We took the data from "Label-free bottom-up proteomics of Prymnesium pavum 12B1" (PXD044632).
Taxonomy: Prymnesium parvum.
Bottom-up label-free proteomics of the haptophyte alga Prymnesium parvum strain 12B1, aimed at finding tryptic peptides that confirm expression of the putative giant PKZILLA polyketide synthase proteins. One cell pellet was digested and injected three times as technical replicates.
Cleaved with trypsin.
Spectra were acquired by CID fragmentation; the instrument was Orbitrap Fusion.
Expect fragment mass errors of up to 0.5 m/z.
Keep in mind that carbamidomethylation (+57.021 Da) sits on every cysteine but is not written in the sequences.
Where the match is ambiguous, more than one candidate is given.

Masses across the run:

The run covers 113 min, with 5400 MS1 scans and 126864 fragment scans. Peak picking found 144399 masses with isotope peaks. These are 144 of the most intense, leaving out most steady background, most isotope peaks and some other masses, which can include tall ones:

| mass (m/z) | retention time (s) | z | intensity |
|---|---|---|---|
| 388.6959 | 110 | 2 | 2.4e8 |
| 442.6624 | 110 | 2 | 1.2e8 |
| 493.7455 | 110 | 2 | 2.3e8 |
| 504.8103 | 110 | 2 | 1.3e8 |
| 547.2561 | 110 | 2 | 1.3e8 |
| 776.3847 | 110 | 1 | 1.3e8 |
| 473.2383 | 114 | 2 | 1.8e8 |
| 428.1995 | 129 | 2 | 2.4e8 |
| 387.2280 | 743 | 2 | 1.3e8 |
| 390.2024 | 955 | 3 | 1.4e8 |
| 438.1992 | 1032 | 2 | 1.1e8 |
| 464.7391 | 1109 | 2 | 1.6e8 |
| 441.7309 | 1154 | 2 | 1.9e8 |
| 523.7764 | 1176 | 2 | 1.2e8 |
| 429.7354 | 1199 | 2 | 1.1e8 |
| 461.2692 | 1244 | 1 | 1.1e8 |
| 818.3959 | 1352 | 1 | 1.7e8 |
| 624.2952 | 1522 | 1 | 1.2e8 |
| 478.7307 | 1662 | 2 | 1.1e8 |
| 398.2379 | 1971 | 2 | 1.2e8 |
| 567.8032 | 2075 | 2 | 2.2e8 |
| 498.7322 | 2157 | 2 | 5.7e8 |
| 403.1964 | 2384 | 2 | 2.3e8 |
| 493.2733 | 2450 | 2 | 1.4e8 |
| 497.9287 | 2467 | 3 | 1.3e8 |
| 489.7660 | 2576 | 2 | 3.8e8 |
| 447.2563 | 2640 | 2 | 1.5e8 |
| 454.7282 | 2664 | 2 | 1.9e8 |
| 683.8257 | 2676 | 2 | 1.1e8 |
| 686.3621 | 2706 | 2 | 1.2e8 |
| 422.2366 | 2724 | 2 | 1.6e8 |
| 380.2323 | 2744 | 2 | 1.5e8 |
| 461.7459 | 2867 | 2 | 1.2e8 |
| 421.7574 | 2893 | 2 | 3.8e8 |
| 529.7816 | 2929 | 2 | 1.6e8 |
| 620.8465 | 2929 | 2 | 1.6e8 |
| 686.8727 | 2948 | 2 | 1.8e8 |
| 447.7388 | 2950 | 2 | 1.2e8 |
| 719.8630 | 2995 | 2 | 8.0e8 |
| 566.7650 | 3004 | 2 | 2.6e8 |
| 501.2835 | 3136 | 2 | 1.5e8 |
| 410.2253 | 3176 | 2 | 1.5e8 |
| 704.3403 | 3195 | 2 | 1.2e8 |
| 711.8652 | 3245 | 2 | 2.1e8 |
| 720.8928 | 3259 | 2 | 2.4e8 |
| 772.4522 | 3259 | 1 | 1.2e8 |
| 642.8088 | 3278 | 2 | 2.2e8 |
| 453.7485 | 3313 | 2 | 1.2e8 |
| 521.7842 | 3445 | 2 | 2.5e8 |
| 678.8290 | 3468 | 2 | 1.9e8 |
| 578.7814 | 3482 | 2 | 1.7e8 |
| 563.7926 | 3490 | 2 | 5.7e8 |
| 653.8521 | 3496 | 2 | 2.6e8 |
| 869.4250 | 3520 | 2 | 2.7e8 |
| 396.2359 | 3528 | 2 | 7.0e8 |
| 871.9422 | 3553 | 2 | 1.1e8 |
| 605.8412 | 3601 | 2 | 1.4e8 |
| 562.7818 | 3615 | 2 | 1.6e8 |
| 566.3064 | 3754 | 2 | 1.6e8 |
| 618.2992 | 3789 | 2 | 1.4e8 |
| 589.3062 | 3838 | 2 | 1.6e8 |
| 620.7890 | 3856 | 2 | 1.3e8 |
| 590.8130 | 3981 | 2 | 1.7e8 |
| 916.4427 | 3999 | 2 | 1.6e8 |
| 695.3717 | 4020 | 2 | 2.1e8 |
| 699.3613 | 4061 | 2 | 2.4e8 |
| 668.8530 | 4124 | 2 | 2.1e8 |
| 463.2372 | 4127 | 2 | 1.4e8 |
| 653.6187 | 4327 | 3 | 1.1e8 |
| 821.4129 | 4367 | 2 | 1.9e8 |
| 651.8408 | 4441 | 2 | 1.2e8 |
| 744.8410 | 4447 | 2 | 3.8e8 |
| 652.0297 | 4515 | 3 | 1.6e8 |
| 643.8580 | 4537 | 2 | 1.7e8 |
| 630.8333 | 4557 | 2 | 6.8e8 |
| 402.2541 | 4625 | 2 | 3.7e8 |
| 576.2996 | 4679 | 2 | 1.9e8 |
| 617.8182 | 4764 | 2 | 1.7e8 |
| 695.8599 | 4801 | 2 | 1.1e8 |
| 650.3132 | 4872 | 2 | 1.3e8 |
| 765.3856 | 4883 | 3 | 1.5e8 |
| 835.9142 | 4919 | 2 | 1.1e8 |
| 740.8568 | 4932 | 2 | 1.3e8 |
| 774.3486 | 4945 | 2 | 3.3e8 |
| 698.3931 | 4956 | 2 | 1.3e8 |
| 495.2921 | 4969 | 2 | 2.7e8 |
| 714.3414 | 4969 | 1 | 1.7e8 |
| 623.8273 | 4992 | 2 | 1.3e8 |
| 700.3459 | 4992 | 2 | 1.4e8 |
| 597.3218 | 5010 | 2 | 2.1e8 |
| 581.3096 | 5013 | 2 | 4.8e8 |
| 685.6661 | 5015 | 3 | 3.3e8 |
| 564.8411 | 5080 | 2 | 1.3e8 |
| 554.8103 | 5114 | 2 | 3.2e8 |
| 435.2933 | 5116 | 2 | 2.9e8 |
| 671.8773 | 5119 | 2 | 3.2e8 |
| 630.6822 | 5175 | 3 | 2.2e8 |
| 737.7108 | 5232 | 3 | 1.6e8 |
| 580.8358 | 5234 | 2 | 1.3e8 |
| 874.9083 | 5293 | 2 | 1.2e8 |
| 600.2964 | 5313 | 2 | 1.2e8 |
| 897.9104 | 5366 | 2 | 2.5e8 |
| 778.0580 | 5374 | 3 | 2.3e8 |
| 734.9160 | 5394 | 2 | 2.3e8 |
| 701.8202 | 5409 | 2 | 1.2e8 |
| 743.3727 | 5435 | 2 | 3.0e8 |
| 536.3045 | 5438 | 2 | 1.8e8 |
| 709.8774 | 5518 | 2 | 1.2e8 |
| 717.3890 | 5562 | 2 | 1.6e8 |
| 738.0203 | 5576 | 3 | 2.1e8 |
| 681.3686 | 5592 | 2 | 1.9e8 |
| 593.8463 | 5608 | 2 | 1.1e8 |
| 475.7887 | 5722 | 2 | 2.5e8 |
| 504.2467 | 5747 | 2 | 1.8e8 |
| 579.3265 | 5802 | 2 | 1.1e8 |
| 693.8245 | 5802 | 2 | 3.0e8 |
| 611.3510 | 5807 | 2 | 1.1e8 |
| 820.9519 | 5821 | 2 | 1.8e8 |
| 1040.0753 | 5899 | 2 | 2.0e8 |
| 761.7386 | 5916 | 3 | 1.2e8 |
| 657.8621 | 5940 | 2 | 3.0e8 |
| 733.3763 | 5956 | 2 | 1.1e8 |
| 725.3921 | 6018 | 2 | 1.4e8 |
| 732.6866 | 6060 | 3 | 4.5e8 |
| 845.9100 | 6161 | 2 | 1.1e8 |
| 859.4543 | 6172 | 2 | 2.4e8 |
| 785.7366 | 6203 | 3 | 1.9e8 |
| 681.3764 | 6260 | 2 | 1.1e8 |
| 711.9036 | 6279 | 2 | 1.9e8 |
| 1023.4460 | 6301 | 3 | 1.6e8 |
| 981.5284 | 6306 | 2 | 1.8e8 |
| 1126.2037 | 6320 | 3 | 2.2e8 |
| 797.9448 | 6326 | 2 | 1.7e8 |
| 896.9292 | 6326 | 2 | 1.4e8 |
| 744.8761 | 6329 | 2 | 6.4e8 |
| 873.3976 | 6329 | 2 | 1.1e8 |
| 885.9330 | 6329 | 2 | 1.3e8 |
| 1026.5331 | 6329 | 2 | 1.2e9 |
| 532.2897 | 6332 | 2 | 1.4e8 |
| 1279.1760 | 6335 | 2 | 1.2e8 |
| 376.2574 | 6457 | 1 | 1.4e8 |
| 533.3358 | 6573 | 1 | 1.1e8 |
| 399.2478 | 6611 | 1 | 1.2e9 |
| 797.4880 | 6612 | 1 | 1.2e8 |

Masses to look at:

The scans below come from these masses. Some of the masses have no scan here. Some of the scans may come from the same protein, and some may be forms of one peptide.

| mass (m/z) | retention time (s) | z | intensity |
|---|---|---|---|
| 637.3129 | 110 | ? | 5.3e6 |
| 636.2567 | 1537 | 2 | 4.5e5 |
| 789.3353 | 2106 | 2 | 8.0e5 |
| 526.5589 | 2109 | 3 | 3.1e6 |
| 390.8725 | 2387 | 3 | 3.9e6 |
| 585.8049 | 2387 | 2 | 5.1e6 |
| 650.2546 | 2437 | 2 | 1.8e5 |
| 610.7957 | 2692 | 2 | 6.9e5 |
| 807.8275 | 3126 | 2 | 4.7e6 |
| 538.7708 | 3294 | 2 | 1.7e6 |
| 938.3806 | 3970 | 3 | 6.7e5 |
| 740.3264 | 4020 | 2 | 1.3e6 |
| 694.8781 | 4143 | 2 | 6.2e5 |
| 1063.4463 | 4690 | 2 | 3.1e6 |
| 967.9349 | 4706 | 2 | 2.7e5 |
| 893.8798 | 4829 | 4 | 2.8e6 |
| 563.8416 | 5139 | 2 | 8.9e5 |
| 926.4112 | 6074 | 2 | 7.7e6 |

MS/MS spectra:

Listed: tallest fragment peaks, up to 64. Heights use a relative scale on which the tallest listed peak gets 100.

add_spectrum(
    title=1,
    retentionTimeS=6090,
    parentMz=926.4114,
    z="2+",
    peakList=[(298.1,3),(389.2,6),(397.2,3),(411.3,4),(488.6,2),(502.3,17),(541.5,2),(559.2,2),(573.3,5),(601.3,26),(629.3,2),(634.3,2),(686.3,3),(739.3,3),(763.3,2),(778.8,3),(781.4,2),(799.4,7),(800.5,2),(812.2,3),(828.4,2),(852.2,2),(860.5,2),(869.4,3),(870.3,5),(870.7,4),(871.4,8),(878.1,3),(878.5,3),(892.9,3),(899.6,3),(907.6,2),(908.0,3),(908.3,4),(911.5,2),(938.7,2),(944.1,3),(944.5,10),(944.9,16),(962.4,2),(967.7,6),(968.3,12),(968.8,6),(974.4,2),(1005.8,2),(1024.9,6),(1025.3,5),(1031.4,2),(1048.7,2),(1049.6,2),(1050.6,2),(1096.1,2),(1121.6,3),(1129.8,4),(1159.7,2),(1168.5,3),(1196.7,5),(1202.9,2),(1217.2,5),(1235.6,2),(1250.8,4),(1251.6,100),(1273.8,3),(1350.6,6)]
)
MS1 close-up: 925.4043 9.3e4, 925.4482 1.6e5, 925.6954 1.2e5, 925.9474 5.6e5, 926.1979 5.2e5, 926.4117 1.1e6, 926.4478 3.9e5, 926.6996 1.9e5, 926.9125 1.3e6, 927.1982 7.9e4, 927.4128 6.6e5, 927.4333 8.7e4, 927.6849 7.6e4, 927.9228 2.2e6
Possible identities:
  DLCLVPEFGQCDGVDK - very strong
Marked peaks:
  389.2 b3
  502.3 b4
  573.3 a5
  601.3 b5
  799.4 a7
  878.5 y8
  974.4 b8
  1025.3 y9
  1031.4 b9
  1251.6 y11
  1350.6 y12

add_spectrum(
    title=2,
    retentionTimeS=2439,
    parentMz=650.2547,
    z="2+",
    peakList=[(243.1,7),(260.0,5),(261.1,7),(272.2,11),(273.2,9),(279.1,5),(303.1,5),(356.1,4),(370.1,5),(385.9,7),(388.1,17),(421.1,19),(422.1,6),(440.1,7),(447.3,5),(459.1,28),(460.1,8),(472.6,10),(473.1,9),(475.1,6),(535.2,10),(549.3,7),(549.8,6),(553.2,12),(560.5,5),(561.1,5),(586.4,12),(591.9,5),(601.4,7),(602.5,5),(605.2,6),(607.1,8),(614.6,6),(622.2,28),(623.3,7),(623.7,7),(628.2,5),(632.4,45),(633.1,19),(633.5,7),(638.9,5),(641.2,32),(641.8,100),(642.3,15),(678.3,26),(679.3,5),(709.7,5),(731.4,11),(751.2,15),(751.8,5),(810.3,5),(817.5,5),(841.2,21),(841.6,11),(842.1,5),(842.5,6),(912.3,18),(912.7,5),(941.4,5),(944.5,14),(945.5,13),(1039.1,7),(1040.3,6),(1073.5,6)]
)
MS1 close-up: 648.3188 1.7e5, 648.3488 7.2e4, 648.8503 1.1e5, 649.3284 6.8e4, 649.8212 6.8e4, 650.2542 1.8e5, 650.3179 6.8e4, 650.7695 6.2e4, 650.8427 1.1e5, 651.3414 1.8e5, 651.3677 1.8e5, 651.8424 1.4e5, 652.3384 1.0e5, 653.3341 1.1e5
Possible identities:
  (fo)-CAQAYEQCGGK - strong
Marked peaks:
  243.1 y3-H2O
  260.0 b2
  261.1 y3
  370.1 b3-H2O
  388.1 b3
  421.1 y4
  422.1 y4 M+1
  459.1 b4
  460.1 b4 M+1
  549.3 y5
  605.2 b5-NH3
  622.2 b5
  623.3 b5 M+1
  641.2 p-H2O++
  678.3 y6
  679.3 y6 M+1
  751.2 b6
  841.2 y7
  912.3 y8

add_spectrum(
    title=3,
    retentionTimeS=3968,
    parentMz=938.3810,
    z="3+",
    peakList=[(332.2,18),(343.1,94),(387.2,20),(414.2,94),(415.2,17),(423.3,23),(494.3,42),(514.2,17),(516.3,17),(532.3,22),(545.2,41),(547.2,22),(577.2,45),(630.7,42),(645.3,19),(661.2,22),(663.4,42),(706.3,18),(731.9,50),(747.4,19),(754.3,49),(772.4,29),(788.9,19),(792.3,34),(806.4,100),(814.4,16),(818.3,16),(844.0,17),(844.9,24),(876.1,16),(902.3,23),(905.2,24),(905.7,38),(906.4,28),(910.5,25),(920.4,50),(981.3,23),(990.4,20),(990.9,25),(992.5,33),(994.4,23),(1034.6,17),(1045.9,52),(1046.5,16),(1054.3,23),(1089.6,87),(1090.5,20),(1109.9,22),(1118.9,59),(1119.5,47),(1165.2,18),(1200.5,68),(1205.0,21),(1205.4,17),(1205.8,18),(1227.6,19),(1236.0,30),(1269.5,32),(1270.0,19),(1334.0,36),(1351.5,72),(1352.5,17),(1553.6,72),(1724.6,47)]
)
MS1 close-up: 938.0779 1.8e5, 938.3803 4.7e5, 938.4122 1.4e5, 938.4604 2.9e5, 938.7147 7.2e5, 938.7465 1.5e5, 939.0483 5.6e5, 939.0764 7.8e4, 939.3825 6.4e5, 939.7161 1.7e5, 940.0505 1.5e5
Possible identities:
  CAQ(-nh3)AYEQCGGKDSDGNPWGTKDEEK - moderate
Marked peaks:
  343.1 b3
  387.2 y3-H2O
  414.2 b4
  415.2 b4 M+1
  545.2 y9++
  577.2 b5
  630.7 y11++
  706.3 b6
  731.9 y13++
  806.4 y7
  902.3 b17-H2O++
  910.5 y17++
  990.9 y18++
  992.5 y8
  994.4 b8
  1054.3 y19++
  1089.6 y9
  1090.5 y9 M+1
  1118.9 y20++
  1200.5 y21++
  1205.0 b22++
  1236.0 y22++
  1269.5 b23++
  1334.0 b24++
  1351.5 b12
  1352.5 b12 M+1
  1553.6 b14
  1724.6 b16

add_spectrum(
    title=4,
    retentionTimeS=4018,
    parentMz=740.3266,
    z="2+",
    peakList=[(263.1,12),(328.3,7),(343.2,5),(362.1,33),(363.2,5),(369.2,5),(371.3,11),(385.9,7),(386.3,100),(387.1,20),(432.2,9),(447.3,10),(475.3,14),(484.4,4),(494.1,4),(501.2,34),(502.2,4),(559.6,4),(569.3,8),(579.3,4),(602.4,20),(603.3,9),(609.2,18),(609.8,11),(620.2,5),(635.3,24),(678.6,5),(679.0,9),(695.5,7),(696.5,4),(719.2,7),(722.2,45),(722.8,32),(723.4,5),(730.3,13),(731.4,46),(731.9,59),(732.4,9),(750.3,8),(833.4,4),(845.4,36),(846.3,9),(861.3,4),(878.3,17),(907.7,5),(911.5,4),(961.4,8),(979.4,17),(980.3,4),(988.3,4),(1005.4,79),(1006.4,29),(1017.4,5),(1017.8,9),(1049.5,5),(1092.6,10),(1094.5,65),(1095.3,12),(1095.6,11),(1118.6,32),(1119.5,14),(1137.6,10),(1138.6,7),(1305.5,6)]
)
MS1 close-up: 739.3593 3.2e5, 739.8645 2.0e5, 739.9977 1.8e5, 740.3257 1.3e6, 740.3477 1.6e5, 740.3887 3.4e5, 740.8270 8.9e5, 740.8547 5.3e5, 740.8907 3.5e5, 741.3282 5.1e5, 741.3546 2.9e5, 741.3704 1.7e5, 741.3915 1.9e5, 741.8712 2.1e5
Possible identities:
  FDVLCDQTDPNR - very strong
Marked peaks:
  263.1 b2
  362.1 b3
  363.2 b3 M+1
  369.2 y3-NH3
  386.3 y3
  387.1 y3 M+1
  447.3 a4
  475.3 b4
  501.2 y4
  502.2 y4 M+1
  602.4 y5
  603.3 y5 M+1
  609.2 y10++
  635.3 b5
  730.3 y6
  731.4 p-H2O++
  750.3 b6
  845.4 y7
  846.3 y7 M+1
  861.3 b7-NH3
  878.3 b7
  961.4 b8-H2O
  979.4 b8
  980.3 b8 M+1
  988.3 y8-NH3
  1005.4 y8
  1006.4 y8 M+1
  1094.5 b9
  1095.3 b9 M+1
  1118.6 y9
  1119.5 y9 M+1
  1305.5 b11

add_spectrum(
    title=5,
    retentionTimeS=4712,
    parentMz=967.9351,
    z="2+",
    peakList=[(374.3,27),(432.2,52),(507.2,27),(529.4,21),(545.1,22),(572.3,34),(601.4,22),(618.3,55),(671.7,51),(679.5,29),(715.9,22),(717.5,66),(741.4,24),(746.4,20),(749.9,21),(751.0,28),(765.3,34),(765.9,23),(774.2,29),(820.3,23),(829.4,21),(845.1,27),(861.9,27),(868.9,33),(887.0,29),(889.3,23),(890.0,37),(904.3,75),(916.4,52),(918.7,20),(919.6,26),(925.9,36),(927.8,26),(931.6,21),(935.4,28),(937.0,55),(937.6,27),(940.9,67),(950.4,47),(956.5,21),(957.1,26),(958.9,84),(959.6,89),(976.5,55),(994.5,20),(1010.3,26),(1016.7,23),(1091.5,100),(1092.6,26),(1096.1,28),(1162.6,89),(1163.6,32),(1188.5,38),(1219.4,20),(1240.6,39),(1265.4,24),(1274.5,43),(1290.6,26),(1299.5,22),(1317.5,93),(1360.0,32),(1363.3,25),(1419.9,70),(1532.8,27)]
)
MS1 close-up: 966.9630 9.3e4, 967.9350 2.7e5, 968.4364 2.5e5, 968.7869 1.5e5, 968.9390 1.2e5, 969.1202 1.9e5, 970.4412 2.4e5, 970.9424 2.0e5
Possible identities:
  LADSEEQADSGDVWSVAR - very strong
Marked peaks:
  432.2 y4
  601.4 y5-NH3
  618.3 y5
  717.5 y6
  889.3 y8
  958.9 p-H2O++
  976.5 y9
  1091.5 y10
  1092.6 y10 M+1
  1162.6 y11
  1163.6 y11 M+1
  1290.6 y12
  1299.5 b13-H2O
  1317.5 b13
  1419.9 y13

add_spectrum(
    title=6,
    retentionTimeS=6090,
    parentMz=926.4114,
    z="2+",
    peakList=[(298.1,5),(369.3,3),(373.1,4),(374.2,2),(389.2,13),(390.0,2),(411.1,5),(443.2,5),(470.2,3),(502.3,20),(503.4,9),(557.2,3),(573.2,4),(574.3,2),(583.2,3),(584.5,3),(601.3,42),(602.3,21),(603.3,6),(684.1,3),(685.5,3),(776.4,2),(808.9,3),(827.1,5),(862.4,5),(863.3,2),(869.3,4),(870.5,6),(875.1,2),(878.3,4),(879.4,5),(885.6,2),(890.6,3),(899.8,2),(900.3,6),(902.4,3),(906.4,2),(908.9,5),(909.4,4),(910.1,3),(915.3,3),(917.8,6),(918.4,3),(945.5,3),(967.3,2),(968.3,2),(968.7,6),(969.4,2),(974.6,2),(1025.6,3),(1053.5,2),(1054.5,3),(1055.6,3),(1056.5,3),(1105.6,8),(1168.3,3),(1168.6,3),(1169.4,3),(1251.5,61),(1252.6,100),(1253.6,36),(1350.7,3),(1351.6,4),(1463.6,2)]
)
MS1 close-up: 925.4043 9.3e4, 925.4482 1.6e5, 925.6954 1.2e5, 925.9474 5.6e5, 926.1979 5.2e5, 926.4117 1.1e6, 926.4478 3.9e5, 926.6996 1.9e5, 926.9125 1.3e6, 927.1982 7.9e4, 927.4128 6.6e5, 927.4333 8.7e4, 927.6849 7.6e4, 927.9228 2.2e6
Same precursor as scan 1 and at about the same time. Shared peaks include that scan's b3, b4, b5, b8, y8, y11 and y12.
Possible identities:
  DLCLVPEFGQCDGVDK - strong
Marked peaks:
  389.2 b3
  390.0 b3 M+1
  502.3 b4
  583.2 b5-H2O
  601.3 b5
  602.3 b5 M+1
  878.3 y8
  974.6 b8
  1251.5 y11
  1350.7 y12

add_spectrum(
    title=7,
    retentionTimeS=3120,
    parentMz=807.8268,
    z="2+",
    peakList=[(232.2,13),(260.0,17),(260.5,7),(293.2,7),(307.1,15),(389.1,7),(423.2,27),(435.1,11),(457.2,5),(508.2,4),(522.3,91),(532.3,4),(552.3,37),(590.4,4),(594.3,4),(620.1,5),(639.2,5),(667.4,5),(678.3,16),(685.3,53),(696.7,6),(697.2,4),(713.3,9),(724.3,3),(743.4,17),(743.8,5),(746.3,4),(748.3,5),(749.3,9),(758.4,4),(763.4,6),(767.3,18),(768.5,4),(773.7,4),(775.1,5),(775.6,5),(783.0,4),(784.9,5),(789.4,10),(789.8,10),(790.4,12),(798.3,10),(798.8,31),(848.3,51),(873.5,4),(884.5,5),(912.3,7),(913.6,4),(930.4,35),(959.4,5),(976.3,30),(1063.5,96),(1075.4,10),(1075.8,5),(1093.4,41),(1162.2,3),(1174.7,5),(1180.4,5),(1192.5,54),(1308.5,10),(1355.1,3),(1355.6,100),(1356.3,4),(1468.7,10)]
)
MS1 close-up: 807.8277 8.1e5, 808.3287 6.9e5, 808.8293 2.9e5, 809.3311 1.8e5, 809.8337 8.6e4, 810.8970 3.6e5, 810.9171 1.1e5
Possible identities:
  CVYESQYYSQCK - very strong
Marked peaks:
  232.2 a2
  260.0 b2
  307.1 y2
  423.2 b3
  435.1 y3
  522.3 y4
  532.3 y8++
  552.3 b4
  639.2 b5
  667.4 y5-H2O
  678.3 y10++
  685.3 y5
  749.3 b6-H2O
  767.3 b6
  798.8 p-H2O++
  848.3 y6
  912.3 b7-H2O
  930.4 b7
  959.4 y7-NH3
  976.3 y7
  1063.5 y8
  1075.4 b8-H2O
  1093.4 b8
  1180.4 b9
  1192.5 y9
  1308.5 b10
  1355.6 y10
  1468.7 b11

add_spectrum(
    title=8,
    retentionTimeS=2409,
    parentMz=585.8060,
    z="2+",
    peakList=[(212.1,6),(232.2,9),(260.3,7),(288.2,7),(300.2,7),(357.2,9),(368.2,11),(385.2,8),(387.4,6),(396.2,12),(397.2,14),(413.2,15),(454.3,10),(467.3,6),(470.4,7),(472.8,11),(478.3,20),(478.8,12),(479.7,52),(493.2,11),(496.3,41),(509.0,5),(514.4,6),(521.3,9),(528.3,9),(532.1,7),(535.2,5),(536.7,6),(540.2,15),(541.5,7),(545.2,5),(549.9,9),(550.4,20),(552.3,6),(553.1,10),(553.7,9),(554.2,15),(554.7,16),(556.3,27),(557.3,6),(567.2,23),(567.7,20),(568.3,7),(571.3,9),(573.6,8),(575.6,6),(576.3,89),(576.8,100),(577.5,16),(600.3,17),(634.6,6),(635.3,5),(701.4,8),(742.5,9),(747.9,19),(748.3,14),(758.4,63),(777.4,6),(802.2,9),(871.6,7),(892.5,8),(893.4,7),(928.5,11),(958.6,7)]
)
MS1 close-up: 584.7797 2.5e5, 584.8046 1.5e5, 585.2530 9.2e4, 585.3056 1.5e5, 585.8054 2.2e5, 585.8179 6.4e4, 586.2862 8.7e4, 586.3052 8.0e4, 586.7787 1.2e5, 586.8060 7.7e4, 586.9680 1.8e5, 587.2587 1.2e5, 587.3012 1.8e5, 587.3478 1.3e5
Possible identities:
  GGQGIGTPDQIK - very strong
Marked peaks:
  260.3 y2
  300.2 b4
  385.2 a5
  396.2 b5-NH3
  413.2 b5
  470.4 b6
  553.1 b7-H2O
  554.2 b7-NH3
  571.3 b7
  576.8 p-H2O++
  600.3 y5
  701.4 y6
  758.4 y7
  871.6 y8
  928.5 y9

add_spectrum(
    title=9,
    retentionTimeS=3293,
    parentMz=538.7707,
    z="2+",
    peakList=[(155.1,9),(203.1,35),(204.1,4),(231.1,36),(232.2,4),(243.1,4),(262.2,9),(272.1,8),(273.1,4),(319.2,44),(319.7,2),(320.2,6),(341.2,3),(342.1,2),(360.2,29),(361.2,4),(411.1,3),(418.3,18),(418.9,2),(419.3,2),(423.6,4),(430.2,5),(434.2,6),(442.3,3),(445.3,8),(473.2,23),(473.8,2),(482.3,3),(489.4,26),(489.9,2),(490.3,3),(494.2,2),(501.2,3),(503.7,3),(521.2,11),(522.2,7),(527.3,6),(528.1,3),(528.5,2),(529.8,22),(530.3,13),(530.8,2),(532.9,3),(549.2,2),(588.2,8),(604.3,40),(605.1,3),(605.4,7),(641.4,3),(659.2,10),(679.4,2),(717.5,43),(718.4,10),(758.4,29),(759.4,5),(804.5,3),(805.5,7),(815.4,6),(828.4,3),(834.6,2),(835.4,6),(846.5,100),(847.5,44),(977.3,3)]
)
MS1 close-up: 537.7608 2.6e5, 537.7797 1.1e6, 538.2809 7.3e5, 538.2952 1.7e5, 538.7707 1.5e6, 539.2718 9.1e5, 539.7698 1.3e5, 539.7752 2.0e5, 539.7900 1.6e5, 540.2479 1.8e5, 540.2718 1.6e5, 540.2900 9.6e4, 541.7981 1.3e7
Possible identities:
  VMEIDAVGSR - very strong
Marked peaks:
  203.1 a2
  231.1 b2
  262.2 y2
  319.2 y3
  360.2 b3
  361.2 b3 M+1
  418.3 y4
  445.3 a4
  473.2 b4
  489.4 y5 or y9++
  529.8 p-H2O++
  588.2 b5
  604.3 y6
  641.4 b6-H2O
  659.2 b6
  717.5 y7
  718.4 y7 M+1
  758.4 b7
  759.4 b7 M+1
  815.4 b8
  828.4 y8-H2O
  846.5 y8
  847.5 y8 M+1

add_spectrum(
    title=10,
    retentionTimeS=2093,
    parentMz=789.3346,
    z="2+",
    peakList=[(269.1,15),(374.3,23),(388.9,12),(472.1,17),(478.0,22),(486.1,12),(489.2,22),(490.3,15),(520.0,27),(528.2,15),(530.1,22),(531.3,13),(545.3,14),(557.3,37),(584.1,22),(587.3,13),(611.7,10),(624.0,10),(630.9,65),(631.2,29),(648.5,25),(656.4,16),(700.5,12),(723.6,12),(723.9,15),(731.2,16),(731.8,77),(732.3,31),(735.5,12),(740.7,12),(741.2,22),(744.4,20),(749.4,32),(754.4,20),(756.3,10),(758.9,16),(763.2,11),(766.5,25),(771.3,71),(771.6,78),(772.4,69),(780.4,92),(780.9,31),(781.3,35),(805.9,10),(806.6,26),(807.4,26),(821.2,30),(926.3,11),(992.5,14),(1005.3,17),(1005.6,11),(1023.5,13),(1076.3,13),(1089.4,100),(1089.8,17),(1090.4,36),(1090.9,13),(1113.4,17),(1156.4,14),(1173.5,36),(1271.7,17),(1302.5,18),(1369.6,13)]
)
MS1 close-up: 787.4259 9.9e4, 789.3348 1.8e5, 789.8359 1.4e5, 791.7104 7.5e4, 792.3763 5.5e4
Possible identities:
  DSDGNPWGTKDEEK - very strong
Marked peaks:
  472.1 b5-NH3
  489.2 b5
  520.0 y4
  545.3 y9++
  630.9 y11++
  648.5 y5
  731.8 y13++
  749.4 y6
  754.4 b7-H2O
  780.4 p-H2O++
  806.6 y7
  992.5 y8
  1089.4 y9
  1156.4 b11-NH3
  1173.5 b11
  1302.5 b12

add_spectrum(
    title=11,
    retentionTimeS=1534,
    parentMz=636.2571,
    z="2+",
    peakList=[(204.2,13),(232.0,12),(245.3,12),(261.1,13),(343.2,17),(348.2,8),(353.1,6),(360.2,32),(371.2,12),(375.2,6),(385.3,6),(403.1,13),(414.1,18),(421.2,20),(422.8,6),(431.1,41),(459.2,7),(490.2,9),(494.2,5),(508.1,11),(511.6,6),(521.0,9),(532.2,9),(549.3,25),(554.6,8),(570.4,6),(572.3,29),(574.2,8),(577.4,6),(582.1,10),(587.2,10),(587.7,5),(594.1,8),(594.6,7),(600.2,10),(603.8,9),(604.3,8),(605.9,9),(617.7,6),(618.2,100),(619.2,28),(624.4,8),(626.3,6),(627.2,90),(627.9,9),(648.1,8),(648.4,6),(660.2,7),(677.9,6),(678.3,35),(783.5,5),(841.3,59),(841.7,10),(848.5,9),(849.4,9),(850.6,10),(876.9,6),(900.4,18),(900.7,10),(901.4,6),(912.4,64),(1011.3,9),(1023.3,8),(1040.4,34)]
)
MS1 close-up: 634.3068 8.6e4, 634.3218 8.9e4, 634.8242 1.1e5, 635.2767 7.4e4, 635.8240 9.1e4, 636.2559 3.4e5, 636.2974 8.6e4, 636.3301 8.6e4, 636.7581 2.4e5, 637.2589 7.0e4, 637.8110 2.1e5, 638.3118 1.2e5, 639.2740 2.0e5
Relative to scan 2, this peptide measures about 28.00 Da lighter. Recurring here: that scan's y3, y4, y5, y6, y7 and y8. Shifted by that mass: scan 2's b2 to 232.0, b3 to 360.2, b4 to 431.1, b5 to 594.1.
Possible identities:
  CAQAYEQCGGK - very strong
Marked peaks:
  204.2 y2
  232.0 b2
  261.1 y3
  343.2 b3-NH3
  360.2 b3
  403.1 a4 or y4-H2O
  414.1 b4-NH3
  421.2 y4
  431.1 b4
  532.2 y5-NH3
  549.3 y5
  594.1 b5
  627.2 p-H2O++
  660.2 y6-H2O
  678.3 y6
  841.3 y7
  912.4 y8
  1011.3 b8
  1040.4 y9

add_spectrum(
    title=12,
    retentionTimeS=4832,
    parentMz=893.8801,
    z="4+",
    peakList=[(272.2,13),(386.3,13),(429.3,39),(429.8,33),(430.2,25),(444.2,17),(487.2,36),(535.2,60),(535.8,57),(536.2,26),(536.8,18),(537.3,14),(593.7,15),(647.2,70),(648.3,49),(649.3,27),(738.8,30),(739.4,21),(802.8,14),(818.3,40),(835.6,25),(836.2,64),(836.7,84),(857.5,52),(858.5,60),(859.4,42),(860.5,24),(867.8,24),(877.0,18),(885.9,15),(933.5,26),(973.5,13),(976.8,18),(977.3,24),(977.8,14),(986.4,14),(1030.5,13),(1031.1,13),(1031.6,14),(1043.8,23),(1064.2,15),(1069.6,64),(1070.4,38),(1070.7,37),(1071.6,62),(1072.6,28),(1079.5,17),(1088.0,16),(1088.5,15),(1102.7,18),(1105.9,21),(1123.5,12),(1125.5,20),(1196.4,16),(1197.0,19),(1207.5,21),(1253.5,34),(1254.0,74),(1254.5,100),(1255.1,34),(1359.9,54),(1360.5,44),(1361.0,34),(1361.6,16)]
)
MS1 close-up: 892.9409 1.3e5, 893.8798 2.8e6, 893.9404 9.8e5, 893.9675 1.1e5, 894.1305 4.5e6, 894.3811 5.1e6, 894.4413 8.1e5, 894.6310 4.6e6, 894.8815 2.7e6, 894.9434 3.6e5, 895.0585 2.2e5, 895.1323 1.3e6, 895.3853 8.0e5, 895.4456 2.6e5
Possible identities:
  TCCIPGYHCAVKDPVYYSGCDPDPICTNPR - strong
Marked peaks:
  272.2 y2
  386.3 y3
  429.3 y7++
  487.2 y4
  535.2 b4
  647.2 y5
  835.6 b21+++
  857.5 y7
  1069.6 y9

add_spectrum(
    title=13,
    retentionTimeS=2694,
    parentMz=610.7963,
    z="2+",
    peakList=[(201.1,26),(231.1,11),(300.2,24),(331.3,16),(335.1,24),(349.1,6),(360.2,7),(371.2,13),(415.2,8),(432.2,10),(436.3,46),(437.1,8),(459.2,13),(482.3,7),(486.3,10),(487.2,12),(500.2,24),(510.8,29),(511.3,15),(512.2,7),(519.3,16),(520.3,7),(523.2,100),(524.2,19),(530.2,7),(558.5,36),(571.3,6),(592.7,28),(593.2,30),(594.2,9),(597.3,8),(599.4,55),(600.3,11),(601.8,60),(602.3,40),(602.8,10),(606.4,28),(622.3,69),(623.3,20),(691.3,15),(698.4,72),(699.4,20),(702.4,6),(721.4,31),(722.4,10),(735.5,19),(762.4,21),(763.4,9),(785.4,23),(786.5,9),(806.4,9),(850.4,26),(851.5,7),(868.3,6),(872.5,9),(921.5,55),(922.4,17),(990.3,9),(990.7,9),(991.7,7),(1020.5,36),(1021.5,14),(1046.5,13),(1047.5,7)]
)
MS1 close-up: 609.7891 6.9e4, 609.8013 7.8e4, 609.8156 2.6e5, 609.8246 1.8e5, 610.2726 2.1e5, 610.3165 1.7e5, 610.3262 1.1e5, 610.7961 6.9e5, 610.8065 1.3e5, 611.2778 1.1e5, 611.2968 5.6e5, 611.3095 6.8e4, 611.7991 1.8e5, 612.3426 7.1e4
Possible identities:
  AEVAEVVSTCR - very strong
Marked peaks:
  201.1 b2
  300.2 b3
  335.1 y2
  371.2 b4
  436.3 y3
  437.1 y3 M+1
  482.3 b5-H2O
  500.2 b5
  510.8 y9++
  523.2 y4
  524.2 y4 M+1
  571.3 a6
  599.4 b6
  600.3 b6 M+1
  601.8 p-H2O++
  622.3 y5
  623.3 y5 M+1
  698.4 b7
  699.4 b7 M+1
  721.4 y6
  722.4 y6 M+1
  785.4 b8
  786.5 b8 M+1
  850.4 y7
  851.5 y7 M+1
  868.3 b9-H2O
  921.5 y8
  922.4 y8 M+1
  1020.5 y9
  1021.5 y9 M+1
  1046.5 b10
  1047.5 b10 M+1

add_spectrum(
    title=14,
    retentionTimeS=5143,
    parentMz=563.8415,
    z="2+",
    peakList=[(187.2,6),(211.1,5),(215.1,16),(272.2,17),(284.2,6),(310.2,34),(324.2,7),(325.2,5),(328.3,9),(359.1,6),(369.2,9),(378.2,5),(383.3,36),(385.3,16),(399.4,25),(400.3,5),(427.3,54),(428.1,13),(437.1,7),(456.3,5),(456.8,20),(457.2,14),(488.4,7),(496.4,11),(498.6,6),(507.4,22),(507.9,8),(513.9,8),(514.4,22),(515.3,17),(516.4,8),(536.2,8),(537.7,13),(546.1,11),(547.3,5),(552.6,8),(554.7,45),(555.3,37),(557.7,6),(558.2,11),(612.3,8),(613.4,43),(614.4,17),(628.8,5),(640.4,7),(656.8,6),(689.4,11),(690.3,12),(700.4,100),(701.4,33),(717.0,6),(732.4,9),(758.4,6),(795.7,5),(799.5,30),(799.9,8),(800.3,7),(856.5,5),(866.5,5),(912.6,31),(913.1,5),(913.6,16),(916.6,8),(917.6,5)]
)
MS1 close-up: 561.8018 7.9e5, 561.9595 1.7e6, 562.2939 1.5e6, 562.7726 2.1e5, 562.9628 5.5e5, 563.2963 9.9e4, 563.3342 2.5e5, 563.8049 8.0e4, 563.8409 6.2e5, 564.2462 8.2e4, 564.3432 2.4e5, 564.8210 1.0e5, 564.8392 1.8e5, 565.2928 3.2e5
Possible identities:
  LTLVSPEVLR - very strong
Marked peaks:
  187.2 a2
  215.1 b2
  310.2 b3-H2O
  328.3 b3
  399.4 a4
  427.3 b4
  456.8 y8++
  496.4 b5-H2O
  507.4 y9++
  514.4 b5
  516.4 y4
  554.7 p-H2O++
  613.4 y5
  614.4 y5 M+1
  700.4 y6
  701.4 y6 M+1
  799.5 y7
  912.6 y8

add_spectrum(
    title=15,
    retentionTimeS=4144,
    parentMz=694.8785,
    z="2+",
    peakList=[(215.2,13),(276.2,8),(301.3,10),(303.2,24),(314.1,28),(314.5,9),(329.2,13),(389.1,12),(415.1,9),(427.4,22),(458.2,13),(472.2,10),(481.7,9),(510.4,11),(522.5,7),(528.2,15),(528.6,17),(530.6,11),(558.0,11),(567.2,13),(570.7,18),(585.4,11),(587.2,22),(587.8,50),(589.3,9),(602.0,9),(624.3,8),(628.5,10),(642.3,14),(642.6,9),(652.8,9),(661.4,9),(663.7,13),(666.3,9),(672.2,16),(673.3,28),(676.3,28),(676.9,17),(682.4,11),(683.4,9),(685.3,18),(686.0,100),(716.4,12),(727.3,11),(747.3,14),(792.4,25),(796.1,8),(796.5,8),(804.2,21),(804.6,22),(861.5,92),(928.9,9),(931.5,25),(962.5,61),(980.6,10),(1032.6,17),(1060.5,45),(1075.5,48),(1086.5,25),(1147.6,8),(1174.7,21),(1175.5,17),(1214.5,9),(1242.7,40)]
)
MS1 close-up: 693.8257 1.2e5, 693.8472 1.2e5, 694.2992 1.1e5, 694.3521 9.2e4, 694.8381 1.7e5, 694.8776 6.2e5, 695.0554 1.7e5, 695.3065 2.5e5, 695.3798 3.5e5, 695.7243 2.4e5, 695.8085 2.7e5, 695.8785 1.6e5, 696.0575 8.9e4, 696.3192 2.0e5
Possible identities:
  TIVITGGCGNLGVK - very strong
Marked peaks:
  215.2 b2
  303.2 y3
  314.1 b3
  427.4 b4
  510.4 b5-H2O
  528.6 b5
  585.4 b6
  587.8 y12++
  624.3 b7-H2O
  642.3 b7
  686.0 p-H2O++
  747.3 y7
  804.6 y8
  861.5 y9
  962.5 y10
  1075.5 y11
  1086.5 b11
  1174.7 y12
  1242.7 b13

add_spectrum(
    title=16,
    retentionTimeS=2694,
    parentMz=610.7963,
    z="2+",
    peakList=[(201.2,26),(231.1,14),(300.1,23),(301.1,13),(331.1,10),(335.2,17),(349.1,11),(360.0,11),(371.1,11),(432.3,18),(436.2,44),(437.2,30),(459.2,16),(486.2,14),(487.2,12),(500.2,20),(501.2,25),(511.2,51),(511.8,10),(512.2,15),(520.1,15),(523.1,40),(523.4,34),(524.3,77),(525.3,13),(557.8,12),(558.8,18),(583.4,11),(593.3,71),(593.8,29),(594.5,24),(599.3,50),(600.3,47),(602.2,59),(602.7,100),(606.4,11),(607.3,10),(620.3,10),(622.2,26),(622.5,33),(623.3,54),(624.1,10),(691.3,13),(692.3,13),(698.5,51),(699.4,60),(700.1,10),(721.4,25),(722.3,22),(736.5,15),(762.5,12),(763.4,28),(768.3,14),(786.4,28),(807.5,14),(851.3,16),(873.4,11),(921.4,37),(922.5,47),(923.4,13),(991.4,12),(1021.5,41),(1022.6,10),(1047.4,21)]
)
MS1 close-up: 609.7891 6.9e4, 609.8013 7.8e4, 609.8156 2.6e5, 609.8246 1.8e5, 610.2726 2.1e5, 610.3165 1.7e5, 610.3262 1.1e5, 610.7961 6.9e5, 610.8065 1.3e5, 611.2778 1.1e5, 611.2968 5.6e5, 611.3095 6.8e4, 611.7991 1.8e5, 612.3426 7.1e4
Same precursor as scan 13 and at about the same time. Shared peaks include that scan's b7, y2, y3, y4, y5, y6, y8 and y9++.
Possible identities:
  AEVAEVVSTCR - very strong
Marked peaks:
  201.2 b2
  300.1 b3
  335.2 y2
  371.1 b4
  436.2 y3
  500.2 b5
  511.2 y9++
  523.1 y4
  599.3 b6
  602.2 p-H2O++
  602.7 p-NH3++
  622.5 y5
  698.5 b7
  721.4 y6
  921.4 y8

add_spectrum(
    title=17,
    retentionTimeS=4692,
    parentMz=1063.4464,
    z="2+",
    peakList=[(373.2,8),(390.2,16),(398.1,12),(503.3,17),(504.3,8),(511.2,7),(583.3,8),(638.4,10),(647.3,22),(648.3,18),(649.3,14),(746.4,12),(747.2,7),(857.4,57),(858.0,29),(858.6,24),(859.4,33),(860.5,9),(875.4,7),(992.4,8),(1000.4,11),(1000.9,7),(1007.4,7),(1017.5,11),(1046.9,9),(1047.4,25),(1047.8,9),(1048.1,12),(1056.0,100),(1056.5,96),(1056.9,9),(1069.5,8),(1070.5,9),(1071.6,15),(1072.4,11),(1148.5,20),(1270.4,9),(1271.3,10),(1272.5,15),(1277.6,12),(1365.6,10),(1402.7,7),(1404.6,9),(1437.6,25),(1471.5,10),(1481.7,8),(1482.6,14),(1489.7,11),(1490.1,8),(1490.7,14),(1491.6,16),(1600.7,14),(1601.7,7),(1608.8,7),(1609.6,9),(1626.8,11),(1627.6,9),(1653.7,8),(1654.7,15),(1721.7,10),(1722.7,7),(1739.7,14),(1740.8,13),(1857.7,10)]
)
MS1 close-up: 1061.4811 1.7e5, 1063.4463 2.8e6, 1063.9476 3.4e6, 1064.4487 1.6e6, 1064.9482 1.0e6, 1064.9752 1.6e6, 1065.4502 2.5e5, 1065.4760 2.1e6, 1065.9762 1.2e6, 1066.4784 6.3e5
Compared with scan 12, this peptide measures about 1446.61 Da lighter. Recurring here: scan 12's y5, y7 and y9.
Possible identities:
  DPVYYSGCDPDPICTNPR - strong
Marked peaks:
  638.4 b5
  647.3 y5
  857.4 y7
  1069.5 y9

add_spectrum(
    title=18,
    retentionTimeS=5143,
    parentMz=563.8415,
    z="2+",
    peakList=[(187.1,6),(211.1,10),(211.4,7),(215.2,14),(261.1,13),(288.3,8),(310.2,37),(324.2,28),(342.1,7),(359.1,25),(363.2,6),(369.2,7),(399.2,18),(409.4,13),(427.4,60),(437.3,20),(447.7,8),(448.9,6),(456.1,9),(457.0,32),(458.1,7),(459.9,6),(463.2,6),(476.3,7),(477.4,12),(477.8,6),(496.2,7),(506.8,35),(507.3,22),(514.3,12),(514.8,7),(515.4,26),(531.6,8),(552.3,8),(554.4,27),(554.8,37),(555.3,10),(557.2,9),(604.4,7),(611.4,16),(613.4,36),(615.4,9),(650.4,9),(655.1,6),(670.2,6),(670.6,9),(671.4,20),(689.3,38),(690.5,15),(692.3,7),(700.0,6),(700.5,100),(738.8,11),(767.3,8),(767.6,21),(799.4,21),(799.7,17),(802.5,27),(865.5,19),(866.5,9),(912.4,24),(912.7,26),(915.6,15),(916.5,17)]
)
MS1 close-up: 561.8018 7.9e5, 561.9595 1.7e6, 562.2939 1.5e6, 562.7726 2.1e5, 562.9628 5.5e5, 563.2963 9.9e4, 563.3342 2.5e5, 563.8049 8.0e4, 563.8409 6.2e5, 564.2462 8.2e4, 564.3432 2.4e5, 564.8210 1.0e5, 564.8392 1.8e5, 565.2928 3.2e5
Same precursor as scan 14 and at about the same time. Recurring here: that scan's b2, b4, b5, y5, y6, y7, y8 and y8++.
Possible identities:
  LTLVSPEVLR - very strong
Marked peaks:
  187.1 a2
  215.2 b2
  288.3 y2
  310.2 b3-H2O
  369.2 y3-H2O
  399.2 a4
  409.4 b4-H2O
  427.4 b4
  457.0 y8++
  514.3 b5
  554.8 p-H2O++
  611.4 b6
  613.4 y5
  700.5 y6
  799.4 y7
  912.7 y8

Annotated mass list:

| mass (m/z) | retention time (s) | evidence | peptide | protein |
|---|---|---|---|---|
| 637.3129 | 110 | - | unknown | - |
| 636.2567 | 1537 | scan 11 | CAQAYEQCGGK | CBM1 domain-containing protein (A0AB34IM24) |
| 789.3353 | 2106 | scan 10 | DSDGNPWGTKDEEK | CBM1 domain-containing protein (A0AB34IM24) |
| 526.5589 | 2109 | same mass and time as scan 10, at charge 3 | DSDGNPWGTKDEEK | CBM1 domain-containing protein (A0AB34IM24) |
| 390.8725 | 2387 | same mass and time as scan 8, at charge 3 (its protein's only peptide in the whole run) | GGQGIGTPDQIK | Uncharacterized protein (A0AB34JFL7) (rests on one peptide) |
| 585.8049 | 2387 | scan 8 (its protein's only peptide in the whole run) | GGQGIGTPDQIK | Uncharacterized protein (A0AB34JFL7) (rests on one peptide) |
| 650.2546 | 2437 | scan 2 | (fo)-CAQAYEQCGGK | CBM1 domain-containing protein (A0AB34IM24) |
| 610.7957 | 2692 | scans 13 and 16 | AEVAEVVSTCR | CBM1 domain-containing protein (A0AB34IM24) |
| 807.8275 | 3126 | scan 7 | CVYESQYYSQCK | CBM1 domain-containing protein (A0AB34IM24) |
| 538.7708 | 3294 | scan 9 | VMEIDAVGSR | phenylalanine--tRNA ligase (A0AB34JKF9) |
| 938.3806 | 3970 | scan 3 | CAQ(-nh3)AYEQCGGKDSDGNPWGTKDEEK (uncertain) | CBM1 domain-containing protein (A0AB34IM24), if the peptide is right |
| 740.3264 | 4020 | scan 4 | FDVLCDQTDPNR | phenylalanine--tRNA ligase (A0AB34JKF9) |
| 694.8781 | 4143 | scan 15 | TIVITGGCGNLGVK | NAD-dependent epimerase/dehydratase domain-containing protein (A0AB34KD96) |
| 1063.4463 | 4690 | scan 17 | DPVYYSGCDPDPICTNPR | CBM1 domain-containing protein (A0AB34IM24) |
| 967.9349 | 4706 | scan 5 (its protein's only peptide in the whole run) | LADSEEQADSGDVWSVAR | Dymeclin (A0AB34IDG6) (rests on one peptide) |
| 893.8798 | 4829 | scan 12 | TCCIPGYHCAVKDPVYYSGCDPDPICTNPR | CBM1 domain-containing protein (A0AB34IM24) |
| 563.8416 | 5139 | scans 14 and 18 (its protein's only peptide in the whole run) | LTLVSPEVLR | aspartate carbamoyltransferase (A0AB34ISB7) (rests on one peptide) |
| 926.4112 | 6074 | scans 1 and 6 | DLCLVPEFGQCDGVDK | CBM1 domain-containing protein (A0AB34IM24) |

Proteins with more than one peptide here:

- Scans 1, 2, 6, 7, 10, 11, 12, 13, 16 and 17: 7 peptides of CBM1 domain-containing protein (AB1Y20_011155, A0AB34IM24). These scans cover residues 54-69, 107-161, 191-202 and 221-231 of its 231 residues. Scan 3 may belong here too.
- Scans 4 and 9: 2 peptides of phenylalanine--tRNA ligase (AB1Y20_021792, A0AB34JKF9). These scans cover residues 62-71 and 79-90 of its 562 residues.